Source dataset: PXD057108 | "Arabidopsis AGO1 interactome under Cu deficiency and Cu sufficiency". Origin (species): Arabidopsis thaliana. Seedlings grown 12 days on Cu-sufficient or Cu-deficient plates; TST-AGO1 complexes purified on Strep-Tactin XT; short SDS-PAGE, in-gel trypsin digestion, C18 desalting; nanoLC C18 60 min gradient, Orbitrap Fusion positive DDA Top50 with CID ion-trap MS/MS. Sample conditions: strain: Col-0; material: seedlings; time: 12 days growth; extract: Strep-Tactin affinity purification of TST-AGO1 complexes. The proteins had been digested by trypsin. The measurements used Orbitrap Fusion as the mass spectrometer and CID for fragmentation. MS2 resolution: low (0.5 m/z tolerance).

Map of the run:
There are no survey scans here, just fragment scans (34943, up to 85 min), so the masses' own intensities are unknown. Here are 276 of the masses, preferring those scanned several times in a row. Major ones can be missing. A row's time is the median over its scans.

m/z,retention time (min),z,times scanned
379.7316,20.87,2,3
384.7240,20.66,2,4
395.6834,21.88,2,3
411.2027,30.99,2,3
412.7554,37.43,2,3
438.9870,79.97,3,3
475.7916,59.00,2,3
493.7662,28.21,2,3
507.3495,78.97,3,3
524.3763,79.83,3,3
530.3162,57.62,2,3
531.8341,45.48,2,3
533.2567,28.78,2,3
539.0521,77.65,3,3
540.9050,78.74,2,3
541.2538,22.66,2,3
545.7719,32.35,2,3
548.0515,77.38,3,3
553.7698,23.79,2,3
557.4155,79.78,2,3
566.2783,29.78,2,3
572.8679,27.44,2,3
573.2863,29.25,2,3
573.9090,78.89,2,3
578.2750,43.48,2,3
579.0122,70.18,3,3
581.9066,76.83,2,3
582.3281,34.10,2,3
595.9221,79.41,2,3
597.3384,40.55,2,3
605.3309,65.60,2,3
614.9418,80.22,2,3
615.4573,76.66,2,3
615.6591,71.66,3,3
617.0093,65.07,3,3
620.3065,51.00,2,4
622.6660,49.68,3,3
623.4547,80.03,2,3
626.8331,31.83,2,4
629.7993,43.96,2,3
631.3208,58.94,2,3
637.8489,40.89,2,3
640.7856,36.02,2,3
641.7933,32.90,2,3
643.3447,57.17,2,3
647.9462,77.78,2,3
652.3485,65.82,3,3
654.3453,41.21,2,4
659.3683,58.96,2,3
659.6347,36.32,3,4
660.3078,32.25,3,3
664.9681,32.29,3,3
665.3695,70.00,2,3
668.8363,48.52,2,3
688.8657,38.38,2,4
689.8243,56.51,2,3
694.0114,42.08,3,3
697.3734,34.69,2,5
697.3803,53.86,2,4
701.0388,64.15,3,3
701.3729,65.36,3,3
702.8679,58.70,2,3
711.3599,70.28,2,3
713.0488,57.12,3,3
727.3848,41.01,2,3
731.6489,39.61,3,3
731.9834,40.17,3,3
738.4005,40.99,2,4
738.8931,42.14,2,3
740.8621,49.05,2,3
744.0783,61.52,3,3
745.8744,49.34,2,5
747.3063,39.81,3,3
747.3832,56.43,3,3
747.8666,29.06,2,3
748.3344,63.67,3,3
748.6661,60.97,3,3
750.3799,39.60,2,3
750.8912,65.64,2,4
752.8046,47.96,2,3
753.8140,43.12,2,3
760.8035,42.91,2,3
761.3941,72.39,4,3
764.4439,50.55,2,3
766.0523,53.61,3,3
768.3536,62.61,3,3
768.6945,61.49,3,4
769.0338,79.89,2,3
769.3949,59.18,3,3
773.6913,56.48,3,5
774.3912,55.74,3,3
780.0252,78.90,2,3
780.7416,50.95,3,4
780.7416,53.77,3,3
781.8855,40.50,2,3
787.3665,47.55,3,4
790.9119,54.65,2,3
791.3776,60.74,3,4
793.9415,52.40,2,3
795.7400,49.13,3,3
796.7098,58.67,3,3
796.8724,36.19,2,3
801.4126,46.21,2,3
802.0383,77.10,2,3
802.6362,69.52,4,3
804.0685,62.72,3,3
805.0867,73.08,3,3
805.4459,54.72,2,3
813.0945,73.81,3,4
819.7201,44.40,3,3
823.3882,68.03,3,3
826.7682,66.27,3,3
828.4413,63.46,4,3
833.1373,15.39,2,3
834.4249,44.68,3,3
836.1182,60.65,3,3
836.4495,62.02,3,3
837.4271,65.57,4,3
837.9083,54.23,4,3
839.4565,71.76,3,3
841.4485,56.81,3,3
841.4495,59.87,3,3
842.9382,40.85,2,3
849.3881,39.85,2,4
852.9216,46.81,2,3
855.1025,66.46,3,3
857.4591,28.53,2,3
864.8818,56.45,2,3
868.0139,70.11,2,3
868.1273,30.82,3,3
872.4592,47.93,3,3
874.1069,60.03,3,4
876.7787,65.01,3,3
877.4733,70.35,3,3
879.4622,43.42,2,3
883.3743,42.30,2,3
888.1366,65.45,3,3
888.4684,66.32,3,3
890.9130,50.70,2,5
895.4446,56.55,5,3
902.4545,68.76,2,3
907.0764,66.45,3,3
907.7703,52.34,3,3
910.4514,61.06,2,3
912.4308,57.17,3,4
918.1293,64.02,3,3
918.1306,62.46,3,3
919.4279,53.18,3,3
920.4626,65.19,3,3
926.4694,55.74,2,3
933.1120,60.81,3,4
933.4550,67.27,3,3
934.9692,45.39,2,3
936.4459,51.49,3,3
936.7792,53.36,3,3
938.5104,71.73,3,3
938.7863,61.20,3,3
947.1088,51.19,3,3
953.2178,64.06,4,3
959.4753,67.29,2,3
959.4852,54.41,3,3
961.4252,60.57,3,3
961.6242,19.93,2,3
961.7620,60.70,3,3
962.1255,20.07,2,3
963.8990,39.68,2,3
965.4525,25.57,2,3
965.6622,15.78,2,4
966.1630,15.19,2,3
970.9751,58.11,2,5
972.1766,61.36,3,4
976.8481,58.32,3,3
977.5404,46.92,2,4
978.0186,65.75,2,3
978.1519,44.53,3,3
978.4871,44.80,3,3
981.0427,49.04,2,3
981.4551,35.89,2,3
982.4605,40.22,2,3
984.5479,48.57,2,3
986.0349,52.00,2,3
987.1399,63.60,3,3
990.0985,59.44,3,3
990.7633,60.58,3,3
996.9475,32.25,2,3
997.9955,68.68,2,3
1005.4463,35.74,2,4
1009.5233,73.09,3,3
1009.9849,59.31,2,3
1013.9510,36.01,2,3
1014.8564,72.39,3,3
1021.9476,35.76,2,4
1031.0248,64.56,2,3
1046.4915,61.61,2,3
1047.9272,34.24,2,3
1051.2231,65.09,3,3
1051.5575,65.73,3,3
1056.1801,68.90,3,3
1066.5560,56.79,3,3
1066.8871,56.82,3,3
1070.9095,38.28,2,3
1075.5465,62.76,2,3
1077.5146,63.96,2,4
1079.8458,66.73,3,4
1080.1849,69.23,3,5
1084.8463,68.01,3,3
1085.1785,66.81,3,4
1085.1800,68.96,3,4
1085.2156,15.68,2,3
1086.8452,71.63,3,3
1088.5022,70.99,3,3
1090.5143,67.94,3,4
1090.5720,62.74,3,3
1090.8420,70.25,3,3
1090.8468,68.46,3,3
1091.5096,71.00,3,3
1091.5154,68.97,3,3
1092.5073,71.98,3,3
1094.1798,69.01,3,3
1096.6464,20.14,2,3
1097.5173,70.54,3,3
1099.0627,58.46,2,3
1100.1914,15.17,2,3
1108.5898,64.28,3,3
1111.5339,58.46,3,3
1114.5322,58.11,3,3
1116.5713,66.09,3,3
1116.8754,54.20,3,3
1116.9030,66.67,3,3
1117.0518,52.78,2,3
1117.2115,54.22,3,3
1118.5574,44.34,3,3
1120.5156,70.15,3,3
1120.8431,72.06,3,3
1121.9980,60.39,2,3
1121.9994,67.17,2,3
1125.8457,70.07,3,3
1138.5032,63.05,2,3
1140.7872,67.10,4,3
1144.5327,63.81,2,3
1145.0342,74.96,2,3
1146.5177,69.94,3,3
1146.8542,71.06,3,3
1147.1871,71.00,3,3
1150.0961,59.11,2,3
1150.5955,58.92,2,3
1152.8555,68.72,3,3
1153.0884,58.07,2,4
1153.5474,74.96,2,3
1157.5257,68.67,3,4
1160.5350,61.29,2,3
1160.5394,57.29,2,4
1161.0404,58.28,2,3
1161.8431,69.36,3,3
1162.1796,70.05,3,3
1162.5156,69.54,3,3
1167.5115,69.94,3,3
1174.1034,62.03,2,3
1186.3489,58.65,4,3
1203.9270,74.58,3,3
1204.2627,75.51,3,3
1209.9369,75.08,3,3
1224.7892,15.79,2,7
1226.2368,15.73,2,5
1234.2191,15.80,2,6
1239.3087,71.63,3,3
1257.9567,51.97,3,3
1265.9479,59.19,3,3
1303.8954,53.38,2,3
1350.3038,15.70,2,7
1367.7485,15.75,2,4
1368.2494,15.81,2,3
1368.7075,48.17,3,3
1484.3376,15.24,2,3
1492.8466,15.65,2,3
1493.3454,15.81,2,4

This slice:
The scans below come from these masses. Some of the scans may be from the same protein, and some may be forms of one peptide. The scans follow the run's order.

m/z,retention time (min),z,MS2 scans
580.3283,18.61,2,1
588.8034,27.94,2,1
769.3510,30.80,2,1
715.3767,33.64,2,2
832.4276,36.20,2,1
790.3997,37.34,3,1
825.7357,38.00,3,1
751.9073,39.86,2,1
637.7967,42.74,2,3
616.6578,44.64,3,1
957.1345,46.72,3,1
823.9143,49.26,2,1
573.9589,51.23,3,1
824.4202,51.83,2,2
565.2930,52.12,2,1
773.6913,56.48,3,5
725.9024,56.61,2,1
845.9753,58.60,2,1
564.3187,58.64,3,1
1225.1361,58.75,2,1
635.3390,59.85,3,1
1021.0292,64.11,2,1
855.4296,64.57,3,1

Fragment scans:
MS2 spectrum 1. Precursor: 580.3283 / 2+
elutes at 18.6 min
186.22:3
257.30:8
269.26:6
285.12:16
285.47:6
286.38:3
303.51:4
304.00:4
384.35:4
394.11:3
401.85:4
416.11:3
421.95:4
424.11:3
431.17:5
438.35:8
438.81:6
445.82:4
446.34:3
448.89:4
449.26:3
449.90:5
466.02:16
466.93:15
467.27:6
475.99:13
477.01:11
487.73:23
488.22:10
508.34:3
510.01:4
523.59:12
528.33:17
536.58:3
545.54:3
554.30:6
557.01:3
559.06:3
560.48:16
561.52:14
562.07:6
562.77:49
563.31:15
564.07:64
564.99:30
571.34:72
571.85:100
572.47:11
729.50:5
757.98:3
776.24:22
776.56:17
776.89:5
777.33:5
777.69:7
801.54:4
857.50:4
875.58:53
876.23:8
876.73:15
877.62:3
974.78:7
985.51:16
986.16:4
Ranking: {"NAVVSEEKKR": "99%"}
What each peak is: 431.17 y3+, 560.48 y4+, 776.24 y6+, 875.58 y7+, 438.35 y7++, 487.73 y8++, 523.59 y9++, 186.22 b2+, 285.12 b3+, 384.35 b4+, 729.50 b7+, 985.51 b9+, 257.30 a3+, 571.34 prec-H2O++

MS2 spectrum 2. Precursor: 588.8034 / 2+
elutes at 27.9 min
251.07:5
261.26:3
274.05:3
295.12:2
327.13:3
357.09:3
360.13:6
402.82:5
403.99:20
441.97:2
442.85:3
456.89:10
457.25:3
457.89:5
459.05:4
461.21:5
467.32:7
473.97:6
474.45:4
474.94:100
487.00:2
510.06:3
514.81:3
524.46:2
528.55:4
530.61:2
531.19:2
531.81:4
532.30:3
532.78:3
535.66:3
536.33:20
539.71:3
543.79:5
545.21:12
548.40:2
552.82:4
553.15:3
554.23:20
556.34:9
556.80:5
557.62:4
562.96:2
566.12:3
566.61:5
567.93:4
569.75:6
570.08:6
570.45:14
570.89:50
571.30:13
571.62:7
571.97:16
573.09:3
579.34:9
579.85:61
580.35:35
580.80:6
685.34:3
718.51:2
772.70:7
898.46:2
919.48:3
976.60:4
Ranking: {"LSGM[Oxidation]SEPVVNK": "99%"}
What each peak is: 261.26 y2+, 556.34 y5+, 919.48 y8+, 976.60 y9+, 718.51 b7+, 474.45 b5-H2O+, 898.46 b9-H2O+, 579.85 prec-H2O++

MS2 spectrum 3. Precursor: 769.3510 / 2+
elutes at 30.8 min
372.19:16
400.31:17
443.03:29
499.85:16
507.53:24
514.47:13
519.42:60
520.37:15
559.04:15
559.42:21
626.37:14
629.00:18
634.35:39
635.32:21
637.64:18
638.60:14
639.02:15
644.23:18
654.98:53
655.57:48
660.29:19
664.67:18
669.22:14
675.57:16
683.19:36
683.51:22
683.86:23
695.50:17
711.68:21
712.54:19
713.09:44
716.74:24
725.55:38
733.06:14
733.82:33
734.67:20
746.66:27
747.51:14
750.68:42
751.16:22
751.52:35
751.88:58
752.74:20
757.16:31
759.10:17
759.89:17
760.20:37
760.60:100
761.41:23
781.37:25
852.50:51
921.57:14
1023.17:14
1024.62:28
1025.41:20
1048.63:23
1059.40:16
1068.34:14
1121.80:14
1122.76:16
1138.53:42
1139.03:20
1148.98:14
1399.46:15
Ranking: {"GDNINGDAFDEKSR": "99%"}
What each peak is: 519.42 y4+, 634.35 y5+, 781.37 y6+, 852.50 y7+, 1024.62 y9+, 1138.53 y10+, 626.37 y11++, 683.19 y12++, 400.31 b4+, 514.47 b5+, 757.16 b8+, 669.22 b7-NH3+, 372.19 a4+ or y3-H2O+, 760.60 prec-H2O++, 520.37 y4+ 13C, 635.32 y5+ 13C

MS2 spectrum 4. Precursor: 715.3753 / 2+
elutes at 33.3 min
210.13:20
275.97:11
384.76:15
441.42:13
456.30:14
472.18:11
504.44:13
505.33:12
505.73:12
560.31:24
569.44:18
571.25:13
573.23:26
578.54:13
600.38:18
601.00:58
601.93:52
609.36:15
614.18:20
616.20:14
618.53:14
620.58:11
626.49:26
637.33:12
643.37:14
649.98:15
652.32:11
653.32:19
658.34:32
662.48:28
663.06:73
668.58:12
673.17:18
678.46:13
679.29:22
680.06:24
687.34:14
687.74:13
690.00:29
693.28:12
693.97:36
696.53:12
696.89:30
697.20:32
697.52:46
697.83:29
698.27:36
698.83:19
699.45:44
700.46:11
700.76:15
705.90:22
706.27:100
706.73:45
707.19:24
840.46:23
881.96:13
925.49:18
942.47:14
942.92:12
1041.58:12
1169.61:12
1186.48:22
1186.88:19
Ranking: {"SGMLVQDPTKEPK": "99%"}
What each peak is: 699.45 y6+, 942.47 y8+, 1041.58 y9+, 643.37 y11++, 275.97 b3+, 616.20 b6+, 1186.48 b11+, 706.27 prec-H2O++, 700.46 y6+ 13C

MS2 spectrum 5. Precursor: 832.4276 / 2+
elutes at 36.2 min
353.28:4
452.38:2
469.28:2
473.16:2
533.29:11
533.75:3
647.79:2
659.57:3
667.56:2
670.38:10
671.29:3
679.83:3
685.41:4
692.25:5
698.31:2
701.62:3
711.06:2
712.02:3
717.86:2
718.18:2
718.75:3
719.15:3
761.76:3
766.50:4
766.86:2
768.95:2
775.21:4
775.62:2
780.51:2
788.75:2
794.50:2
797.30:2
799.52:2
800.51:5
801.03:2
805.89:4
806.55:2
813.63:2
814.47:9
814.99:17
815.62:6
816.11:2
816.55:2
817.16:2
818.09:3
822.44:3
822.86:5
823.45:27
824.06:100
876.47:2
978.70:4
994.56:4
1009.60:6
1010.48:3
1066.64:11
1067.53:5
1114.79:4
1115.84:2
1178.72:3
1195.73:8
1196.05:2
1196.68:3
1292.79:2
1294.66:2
Ranking: {"QLGAVEGPLEHPSSSR": "99%"}
What each peak is: 533.29 y5+, 670.38 y6+, 799.52 y7+, 1009.60 y9+, 1066.64 y10+, 1195.73 y11+, 1294.66 y12+, 469.28 b5+, 994.56 b10+, 353.28 b4-NH3+, 452.38 b5-NH3+, 823.45 prec-H2O++, 671.29 y6+ 13C, 1010.48 y9+ 13C, 1067.53 y10+ 13C

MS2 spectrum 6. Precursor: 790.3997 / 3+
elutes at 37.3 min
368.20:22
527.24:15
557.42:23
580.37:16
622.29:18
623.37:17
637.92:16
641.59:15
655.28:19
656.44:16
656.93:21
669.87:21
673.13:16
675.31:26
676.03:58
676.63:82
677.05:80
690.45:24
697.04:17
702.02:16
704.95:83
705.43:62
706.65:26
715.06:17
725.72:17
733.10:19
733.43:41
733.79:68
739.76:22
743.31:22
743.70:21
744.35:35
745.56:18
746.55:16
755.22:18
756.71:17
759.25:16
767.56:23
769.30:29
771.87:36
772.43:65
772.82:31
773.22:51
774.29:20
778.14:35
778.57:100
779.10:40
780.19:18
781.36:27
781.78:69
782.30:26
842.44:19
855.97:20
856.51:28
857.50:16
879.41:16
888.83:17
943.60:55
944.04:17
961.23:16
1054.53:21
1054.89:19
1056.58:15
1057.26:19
Ranking: {"QQQSSVMLSHGGNASLSVNQAPK via the M+1 peak": "90%"}
What each peak is: 557.42 y5+, 743.31 y7+, 856.51 y8+, 943.60 y9+, 690.45 y14++, 733.79 y15++, 855.97 y17++, 1056.58 y21++, 368.20 b3-NH3+, 857.50 y8+ 13C

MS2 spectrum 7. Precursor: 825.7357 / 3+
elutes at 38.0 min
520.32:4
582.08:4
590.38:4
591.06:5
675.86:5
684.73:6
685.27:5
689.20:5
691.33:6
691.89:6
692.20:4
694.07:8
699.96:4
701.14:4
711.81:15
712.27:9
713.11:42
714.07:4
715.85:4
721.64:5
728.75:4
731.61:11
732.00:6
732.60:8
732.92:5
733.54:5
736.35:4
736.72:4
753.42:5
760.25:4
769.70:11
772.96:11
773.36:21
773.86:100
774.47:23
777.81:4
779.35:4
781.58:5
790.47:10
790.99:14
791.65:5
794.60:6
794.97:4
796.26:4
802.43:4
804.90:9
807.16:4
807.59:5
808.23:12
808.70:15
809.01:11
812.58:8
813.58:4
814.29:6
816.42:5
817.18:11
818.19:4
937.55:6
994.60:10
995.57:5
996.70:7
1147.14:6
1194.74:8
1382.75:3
Ranking: {"LADADGKEHVAC[Propionamide]SIGTGPVDSAYK": "35%", "none of these": "65%"}
What each peak is: 779.35 y7+, 994.60 y10+, 1194.74 y12+, 769.70 y15++ or b15++

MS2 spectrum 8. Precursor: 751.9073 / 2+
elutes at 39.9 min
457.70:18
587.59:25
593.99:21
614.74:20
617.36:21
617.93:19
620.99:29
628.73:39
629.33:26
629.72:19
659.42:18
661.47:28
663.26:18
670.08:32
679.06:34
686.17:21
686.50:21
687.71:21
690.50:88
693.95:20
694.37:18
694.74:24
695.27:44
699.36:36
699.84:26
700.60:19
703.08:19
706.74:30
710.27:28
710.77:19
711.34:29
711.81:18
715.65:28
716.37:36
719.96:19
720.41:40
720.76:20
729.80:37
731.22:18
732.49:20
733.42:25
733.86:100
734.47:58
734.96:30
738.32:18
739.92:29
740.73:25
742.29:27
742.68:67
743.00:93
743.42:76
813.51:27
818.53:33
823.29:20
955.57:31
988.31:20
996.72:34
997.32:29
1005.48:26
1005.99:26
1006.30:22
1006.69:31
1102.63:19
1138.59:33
Ranking: {"LSEAFHKPLDFAK": "99%"}
What each peak is: 690.50 y6+, 818.53 y7+, 955.57 y8+, 1102.63 y9+, 587.59 y10++, 813.51 b7+, 1138.59 b10+, 679.06 b12++, 743.00 prec-H2O++

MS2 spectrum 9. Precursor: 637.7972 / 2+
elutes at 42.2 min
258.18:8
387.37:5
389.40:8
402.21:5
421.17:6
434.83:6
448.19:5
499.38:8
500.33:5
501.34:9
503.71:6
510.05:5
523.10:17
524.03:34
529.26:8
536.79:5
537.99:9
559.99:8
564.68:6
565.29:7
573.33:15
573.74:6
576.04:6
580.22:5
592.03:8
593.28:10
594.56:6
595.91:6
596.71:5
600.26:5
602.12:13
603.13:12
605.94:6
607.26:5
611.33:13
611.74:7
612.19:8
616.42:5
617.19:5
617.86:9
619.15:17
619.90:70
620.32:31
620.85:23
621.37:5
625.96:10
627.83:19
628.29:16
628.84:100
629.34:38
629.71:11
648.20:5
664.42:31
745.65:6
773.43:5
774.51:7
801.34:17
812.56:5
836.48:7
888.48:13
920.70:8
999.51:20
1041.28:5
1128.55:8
Ranking: {"EPC[Carbamidomethyl]NGDLNLSR": "60%", "ENNKC[Carbamidomethyl]ELPDR": "10%", "none of these": "30%"}
More than one peptide fits the precursor and some of the fragments.
What each peak is for the leading candidate: 602.12 y5+, 774.51 y7+, 888.48 y8+, 573.33 y10++, 501.34 b4+, 1128.55 y10-NH3+, 628.84 prec-H2O++

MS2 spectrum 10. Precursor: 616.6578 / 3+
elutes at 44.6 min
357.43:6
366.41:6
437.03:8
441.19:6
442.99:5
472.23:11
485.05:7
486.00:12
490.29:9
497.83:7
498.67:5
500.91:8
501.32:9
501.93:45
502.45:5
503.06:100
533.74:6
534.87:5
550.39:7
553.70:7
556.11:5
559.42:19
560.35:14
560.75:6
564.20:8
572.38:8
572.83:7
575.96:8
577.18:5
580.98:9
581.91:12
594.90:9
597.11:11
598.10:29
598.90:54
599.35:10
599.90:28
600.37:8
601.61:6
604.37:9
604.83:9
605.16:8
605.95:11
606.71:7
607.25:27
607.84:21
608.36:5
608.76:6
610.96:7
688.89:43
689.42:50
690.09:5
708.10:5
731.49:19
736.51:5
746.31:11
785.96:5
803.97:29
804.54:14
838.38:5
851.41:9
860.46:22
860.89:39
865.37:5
Ranking: {"KLDDPENASFLDSIRK": "99%"}
What each peak is: 503.06 y4+, 731.49 y6+, 575.96 y10++, 688.89 y12++, 746.31 y13++, 803.97 y14++, 860.89 y15++, 472.23 b4+, 486.00 b9++, 559.42 b10++, 851.41 b15++ or y15-H2O++

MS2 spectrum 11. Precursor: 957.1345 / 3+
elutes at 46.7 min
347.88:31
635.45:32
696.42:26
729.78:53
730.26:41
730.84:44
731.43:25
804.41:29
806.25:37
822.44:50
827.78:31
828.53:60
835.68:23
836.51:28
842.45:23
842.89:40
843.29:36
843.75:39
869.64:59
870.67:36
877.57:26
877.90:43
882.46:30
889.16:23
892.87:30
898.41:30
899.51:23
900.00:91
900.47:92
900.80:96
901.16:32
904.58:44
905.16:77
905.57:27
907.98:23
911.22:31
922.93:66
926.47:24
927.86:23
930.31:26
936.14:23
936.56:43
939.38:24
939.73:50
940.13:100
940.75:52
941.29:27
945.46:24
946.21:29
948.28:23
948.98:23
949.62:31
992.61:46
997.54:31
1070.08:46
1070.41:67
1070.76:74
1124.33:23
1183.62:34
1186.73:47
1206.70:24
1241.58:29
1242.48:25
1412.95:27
Ranking: {"SGMLVQDPTKEPKHDDVDEIFNQAR": "90%"}
What each peak is: 635.45 y5+, 877.57 y7+, 992.61 y8+, 1206.70 y10+, 729.78 y12++, 842.89 y14++, 1070.41 y18++, 1241.58 y21++, 828.53 b8+, 1186.73 b11+, 939.73 b17++

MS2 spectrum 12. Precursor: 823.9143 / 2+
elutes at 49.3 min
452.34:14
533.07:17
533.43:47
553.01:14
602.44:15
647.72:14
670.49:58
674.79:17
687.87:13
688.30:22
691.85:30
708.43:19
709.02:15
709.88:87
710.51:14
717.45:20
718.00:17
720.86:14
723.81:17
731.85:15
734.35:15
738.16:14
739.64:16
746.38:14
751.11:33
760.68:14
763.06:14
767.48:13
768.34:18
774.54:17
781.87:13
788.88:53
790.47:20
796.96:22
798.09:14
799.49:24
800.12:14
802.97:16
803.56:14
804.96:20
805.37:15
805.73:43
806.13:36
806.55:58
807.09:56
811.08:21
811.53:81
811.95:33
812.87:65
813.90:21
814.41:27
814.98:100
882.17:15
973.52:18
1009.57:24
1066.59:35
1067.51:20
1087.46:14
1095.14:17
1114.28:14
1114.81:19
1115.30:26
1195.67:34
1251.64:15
Against scan 5, the neutral mass is about 17.03 Da lighter. The peaks in common include that scan's y5+, y6+, y7+, y9+, y10+ and y11+. Shifted by that mass: scan 5's b5+ to 452.34.
Ranking: {"[Gln->pyro-Glu]-QLGAVEGPLEHPSSSR": "99%"}
What each peak is: 533.43 y5+, 670.49 y6+, 799.49 y7+, 1009.57 y9+, 1066.59 y10+, 1195.67 y11+, 452.34 b5+, 717.45 b8-H2O+, 814.98 prec-H2O++, 1067.51 y10+ 13C

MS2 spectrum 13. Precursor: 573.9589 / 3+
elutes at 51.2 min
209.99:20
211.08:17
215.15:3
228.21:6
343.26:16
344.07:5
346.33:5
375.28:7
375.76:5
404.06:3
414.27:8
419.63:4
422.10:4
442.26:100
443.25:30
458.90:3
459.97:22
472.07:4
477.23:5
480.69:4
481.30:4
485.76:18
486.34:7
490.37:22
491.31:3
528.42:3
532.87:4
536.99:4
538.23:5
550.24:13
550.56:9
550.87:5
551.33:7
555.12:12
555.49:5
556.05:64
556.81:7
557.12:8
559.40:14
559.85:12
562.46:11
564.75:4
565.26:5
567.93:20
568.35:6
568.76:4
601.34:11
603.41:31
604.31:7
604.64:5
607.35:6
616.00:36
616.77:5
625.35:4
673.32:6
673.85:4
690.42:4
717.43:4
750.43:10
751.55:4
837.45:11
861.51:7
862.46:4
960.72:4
Against scan 10, this peptide measures about 128.10 Da lighter. The peaks in common include that scan's b9++ and b10++. Shifted by that mass: scan 10's y4+ to 375.28 (y3+ here), y6+ to 603.41 (y5+ here).
Ranking: {"KLDDPENASFLDSIR": "90%"}
What each peak is: 375.28 y3+, 490.37 y4+, 603.41 y5+, 750.43 y6+, 837.45 y7+, 442.26 b8++, 485.76 b9++, 559.40 b10++, 616.00 b11++, 550.24 b10-H2O++, 491.31 y4+ 13C, 604.31 y5+ 13C, 751.55 y6+ 13C

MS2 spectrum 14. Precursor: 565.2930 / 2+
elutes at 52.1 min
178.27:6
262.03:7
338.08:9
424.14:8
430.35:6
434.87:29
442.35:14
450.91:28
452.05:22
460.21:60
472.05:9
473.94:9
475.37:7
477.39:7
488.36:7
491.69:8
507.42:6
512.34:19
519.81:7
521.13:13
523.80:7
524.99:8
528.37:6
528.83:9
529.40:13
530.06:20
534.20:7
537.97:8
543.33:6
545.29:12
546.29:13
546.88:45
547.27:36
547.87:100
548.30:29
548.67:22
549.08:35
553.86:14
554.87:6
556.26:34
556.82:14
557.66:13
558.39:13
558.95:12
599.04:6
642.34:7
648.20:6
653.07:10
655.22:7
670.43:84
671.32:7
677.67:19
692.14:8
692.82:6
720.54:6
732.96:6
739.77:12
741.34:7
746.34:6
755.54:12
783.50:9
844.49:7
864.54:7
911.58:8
Ranking: {"ESTAAPLLQEA": "98%"}
What each peak is: 670.43 y6+, 741.34 y7+, 783.50 b8+, 911.58 b9+, 642.34 a7+, 442.35 y4-H2O+ or b5-H2O+, 460.21 y4+ or b5+, 556.26 prec-H2O++, 671.32 y6+ 13C

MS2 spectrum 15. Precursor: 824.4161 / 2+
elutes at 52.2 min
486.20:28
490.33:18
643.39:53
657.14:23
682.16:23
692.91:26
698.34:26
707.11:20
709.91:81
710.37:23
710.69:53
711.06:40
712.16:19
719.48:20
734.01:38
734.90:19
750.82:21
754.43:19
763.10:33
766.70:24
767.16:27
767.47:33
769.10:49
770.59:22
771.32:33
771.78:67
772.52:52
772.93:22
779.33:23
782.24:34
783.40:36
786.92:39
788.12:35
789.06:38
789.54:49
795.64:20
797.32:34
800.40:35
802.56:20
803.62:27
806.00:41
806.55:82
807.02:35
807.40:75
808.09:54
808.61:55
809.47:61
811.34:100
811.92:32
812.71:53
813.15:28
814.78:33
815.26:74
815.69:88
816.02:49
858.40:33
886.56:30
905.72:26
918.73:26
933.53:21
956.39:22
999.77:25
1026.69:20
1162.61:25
Ranking: {"[Acetyl]-SVQEYLDKHMLSR": "90%"}
What each peak is: 643.39 y5+, 771.32 y6+, 886.56 y7+, 999.77 y8+, 1162.61 y9+, 710.37 y11++, 486.20 b4+, 754.43 y6-NH3+, 815.69 prec-H2O++

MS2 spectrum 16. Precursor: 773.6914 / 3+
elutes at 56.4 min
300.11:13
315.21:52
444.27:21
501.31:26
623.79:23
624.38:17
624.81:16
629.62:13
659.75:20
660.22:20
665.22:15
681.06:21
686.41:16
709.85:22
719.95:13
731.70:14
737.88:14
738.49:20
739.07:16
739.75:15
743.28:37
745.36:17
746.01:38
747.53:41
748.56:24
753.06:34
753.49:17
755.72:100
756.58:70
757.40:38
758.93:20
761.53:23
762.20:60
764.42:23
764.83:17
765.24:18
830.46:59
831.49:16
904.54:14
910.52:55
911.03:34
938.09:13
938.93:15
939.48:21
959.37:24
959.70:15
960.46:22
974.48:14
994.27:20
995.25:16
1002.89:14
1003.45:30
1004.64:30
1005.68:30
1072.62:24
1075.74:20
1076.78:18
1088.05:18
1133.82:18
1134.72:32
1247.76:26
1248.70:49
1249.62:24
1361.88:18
Ranking: {"TDDQIIEVASNSSGSYPENHR": "90%"}
What each peak is: 959.37 y8+, 1247.76 y11+, 624.38 y11++, 686.41 b6+, 1072.62 b10+, 681.06 b13++, 753.06 y14++ or b15++

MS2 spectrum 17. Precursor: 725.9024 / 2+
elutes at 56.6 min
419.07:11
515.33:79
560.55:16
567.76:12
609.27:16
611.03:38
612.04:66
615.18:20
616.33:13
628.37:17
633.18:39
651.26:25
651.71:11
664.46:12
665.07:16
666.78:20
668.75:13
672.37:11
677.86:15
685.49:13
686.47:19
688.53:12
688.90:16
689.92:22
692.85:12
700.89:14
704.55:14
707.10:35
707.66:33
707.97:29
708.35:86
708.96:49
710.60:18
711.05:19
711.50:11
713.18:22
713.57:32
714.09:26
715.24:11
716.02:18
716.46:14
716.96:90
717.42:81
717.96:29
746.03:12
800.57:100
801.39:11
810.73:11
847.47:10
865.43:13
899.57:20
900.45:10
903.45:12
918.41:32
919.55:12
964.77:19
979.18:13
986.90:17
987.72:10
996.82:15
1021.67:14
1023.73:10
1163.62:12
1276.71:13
Ranking: {"AYTQ[Deamidated]SVATLNLLR": "95%"}
What each peak is: 515.33 y4+, 628.37 y5+, 800.57 y7+, 899.57 y8+, 651.26 b6+, 1163.62 b11+, 1276.71 b12+, 918.41 b9-H2O+, 716.96 prec-H2O++, 801.39 y7+ 13C, 900.45 y8+ 13C, 919.55 b9-H2O+ 13C

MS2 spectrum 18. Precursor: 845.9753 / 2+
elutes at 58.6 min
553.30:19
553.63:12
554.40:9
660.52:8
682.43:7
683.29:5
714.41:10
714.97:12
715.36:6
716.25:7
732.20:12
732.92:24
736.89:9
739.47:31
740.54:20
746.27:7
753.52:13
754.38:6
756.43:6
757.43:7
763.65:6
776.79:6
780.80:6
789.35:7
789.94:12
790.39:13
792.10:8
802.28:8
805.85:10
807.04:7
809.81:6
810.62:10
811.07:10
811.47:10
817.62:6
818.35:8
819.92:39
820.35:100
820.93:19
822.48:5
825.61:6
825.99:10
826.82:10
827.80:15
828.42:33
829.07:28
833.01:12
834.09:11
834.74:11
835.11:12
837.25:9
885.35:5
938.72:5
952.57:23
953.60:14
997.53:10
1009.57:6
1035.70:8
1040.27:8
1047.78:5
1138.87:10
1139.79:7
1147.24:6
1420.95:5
Ranking: {"VSPELEVVVGEPALPR": "90%"}
What each peak is: 553.30 y5+, 682.43 y6+, 739.47 y7+, 952.57 b9+, 1009.57 b10+, 837.25 prec-H2O++, 953.60 b9+ 13C

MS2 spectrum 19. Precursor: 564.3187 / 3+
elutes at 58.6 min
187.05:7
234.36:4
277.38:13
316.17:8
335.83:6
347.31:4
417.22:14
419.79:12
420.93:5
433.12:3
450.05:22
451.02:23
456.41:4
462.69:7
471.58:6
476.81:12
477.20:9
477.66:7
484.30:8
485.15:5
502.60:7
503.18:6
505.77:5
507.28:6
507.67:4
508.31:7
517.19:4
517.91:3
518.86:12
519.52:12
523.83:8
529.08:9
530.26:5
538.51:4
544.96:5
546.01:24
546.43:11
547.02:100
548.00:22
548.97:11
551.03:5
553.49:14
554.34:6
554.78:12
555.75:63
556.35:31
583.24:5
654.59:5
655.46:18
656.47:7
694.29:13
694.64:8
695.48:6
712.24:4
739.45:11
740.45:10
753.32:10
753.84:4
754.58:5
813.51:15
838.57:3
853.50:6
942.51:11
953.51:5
Ranking: {"VSPELEVVVGEPALPR": "90%"}
What each peak is: 456.41 y4+, 553.49 y5+, 277.38 y5++, 739.45 y7+, 838.57 y8+, 419.79 y8++, 518.86 y10++, 753.32 y14++, 655.46 b6+, 754.58 b7+, 853.50 b8+, 476.81 b9++, 508.31 b5-H2O+, 554.34 y5+ 13C, 656.47 b6+ 13C

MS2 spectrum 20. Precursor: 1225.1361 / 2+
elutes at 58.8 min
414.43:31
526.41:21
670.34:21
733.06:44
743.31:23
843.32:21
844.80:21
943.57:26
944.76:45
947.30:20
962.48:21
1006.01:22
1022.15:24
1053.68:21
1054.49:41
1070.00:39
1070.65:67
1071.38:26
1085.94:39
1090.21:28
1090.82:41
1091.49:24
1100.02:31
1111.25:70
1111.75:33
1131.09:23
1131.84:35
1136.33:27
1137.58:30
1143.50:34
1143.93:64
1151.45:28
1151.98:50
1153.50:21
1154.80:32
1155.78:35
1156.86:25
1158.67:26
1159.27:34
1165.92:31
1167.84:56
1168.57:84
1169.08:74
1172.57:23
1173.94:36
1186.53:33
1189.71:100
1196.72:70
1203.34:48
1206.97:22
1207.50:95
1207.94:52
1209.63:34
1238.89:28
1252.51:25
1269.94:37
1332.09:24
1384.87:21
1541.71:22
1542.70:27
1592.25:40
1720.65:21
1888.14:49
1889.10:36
Ranking: {"TETTEPISSTAISSTVTLSEPLGK": "90%"}
What each peak is: 414.43 y4+, 743.31 y7+, 943.57 y9+, 1131.84 y11+, 1888.14 y19+, 944.76 y19++, 526.41 y5-NH3+, 1384.87 y14-H2O+, 1889.10 y19+ 13C

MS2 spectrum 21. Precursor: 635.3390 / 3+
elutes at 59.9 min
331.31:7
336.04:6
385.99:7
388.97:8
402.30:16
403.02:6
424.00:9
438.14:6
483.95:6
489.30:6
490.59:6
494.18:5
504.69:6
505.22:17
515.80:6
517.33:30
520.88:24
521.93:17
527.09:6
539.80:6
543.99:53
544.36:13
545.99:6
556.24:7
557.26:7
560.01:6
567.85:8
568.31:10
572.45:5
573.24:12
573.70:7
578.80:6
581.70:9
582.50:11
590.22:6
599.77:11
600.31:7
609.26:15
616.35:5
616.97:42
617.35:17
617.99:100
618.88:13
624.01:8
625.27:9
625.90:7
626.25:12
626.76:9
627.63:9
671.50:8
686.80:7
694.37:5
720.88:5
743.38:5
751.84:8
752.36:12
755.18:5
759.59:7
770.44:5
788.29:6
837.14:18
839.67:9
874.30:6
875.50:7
Ranking: {"SKAPC[Propionamide]IVFIDEIDAVGR": "70%", "none of these": "30%"}
What each peak is: 331.31 y3+, 402.30 y4+, 517.33 y5+, 874.30 y8+, 567.85 y10++, 616.97 y11++, 671.50 b6+, 770.44 b7+, 573.24 b10++, 837.14 b15++

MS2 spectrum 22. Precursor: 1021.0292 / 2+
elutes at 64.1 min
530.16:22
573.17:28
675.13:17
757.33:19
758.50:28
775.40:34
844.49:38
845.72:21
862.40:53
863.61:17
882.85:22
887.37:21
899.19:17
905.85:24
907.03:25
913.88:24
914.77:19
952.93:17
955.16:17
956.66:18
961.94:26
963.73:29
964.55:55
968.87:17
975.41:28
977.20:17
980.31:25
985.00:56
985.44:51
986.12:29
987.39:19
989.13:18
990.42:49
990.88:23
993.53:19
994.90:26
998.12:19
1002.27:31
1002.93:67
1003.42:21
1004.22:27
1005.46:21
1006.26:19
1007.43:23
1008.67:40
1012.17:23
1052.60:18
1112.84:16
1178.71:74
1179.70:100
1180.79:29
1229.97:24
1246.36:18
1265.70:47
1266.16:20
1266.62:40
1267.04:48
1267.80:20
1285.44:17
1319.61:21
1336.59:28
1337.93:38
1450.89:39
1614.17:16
Ranking: {"EGQIYLASPYTAAASALTGR via the M+1 peak": "85%", "none of these": "15%"}
What each peak is: 1178.71 y12+, 1265.70 y13+, 1336.59 y14+, 775.40 b7+, 862.40 b8+, 573.17 b5-H2O+, 757.33 b7-H2O+, 844.49 b8-H2O+

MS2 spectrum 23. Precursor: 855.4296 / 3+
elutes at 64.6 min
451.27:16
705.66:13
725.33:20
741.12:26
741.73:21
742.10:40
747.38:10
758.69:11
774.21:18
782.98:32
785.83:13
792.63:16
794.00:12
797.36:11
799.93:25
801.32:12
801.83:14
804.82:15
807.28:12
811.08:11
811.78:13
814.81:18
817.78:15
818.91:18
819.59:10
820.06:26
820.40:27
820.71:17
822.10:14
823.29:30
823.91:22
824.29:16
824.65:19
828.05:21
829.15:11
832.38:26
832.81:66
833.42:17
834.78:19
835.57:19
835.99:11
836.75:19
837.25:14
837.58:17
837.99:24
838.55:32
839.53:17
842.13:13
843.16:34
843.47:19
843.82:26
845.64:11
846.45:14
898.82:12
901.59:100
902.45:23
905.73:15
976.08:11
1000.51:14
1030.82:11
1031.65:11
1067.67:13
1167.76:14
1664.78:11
Ranking: {"TIAETVGNTVDENGYVPVIC[Carbamidomethyl]GLSR": "60%", "none of these": "40%"}
What each peak is: 901.59 y8+, 451.27 y8++, 1000.51 y9+, 782.98 b15++, 832.81 b16++, 823.29 b16-H2O++, 902.45 y8+ 13C

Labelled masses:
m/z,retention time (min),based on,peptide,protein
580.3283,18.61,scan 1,NAVVSEEKKR,FTSH5 (or a close relative)
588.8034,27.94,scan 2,LSGM[Oxidation]SEPVVNK,TIM44-2 (or a close relative)
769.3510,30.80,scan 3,GDNINGDAFDEKSR,DHS2
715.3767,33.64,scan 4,SGMLVQDPTKEPK,PUX3
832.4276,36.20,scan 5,QLGAVEGPLEHPSSSR,PUX3
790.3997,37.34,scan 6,QQQSSVMLSHGGNASLSVNQAPK via the M+1 peak,SWIB complex BAF60b domain-containing protein (Q93YR5)
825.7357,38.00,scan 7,LADADGKEHVAC[Propionamide]SIGTGPVDSAYK (only a guess),"IPMS1, if the peptide is right"
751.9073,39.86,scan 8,LSEAFHKPLDFAK,TIM44-2
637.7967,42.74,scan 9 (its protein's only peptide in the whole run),EPC[Carbamidomethyl]NGDLNLSR (uncertain),"EGC2, if the peptide is right (rests on one peptide)"
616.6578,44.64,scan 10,KLDDPENASFLDSIRK,PUX3
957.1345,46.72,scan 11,SGMLVQDPTKEPKHDDVDEIFNQAR,PUX3
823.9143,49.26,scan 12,[Gln->pyro-Glu]-QLGAVEGPLEHPSSSR,PUX3
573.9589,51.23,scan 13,KLDDPENASFLDSIR,PUX3
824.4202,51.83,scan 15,[Acetyl]-SVQEYLDKHMLSR,ENO3
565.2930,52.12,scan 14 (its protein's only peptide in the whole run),ESTAAPLLQEA,At5g64500 (rests on one peptide)
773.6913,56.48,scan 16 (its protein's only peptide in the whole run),TDDQIIEVASNSSGSYPENHR,hypothetical protein (A0A7G2DU45) (rests on one peptide)
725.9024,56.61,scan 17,AYTQ[Deamidated]SVATLNLLR,DHS2
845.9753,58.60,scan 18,VSPELEVVVGEPALPR,SWIB complex BAF60b domain-containing protein (Q93YR5)
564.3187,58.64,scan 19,VSPELEVVVGEPALPR,SWIB complex BAF60b domain-containing protein (Q93YR5)
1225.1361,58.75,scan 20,TETTEPISSTAISSTVTLSEPLGK,SWIB complex BAF60b domain-containing protein (Q93YR5)
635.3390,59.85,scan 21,SKAPC[Propionamide]IVFIDEIDAVGR (uncertain),"FTSH5 (or a close relative), if the peptide is right"
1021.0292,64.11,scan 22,EGQIYLASPYTAAASALTGR via the M+1 peak,IIL1
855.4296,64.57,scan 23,TIAETVGNTVDENGYVPVIC[Carbamidomethyl]GLSR (uncertain),"IPMS1 (or a close relative), if the peptide is right"

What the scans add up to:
- Scans 2 and 8: 2 peptides of Mitochondrial import inner membrane translocase subunit TIM44-2 (TIM44-2, Q5XF06). These scans cover residues 184-196 and 264-274 of its 469 residues. 1 of the peptides could also come from a close relative.
- Scans 3 and 17: 2 peptides of Phospho-2-dehydro-3-deoxyheptonate aldolase 2, chloroplastic (DHS2, Q00218). These scans cover residues 181-194 and 204-216 of its 507 residues.
- Scans 4, 5, 10, 11, 12 and 13: 5 peptides of Plant UBX domain-containing protein 3 (PUX3, Q9SUG6). These scans cover residues 50-90 and 134-149 of its 302 residues.
- Scans 6, 18, 19 and 20: 3 peptides of SWIB complex BAF60b domain-containing protein (At4g22360, Q93YR5). These scans cover residues 159-181, 203-218 and 294-317 of its 385 residues.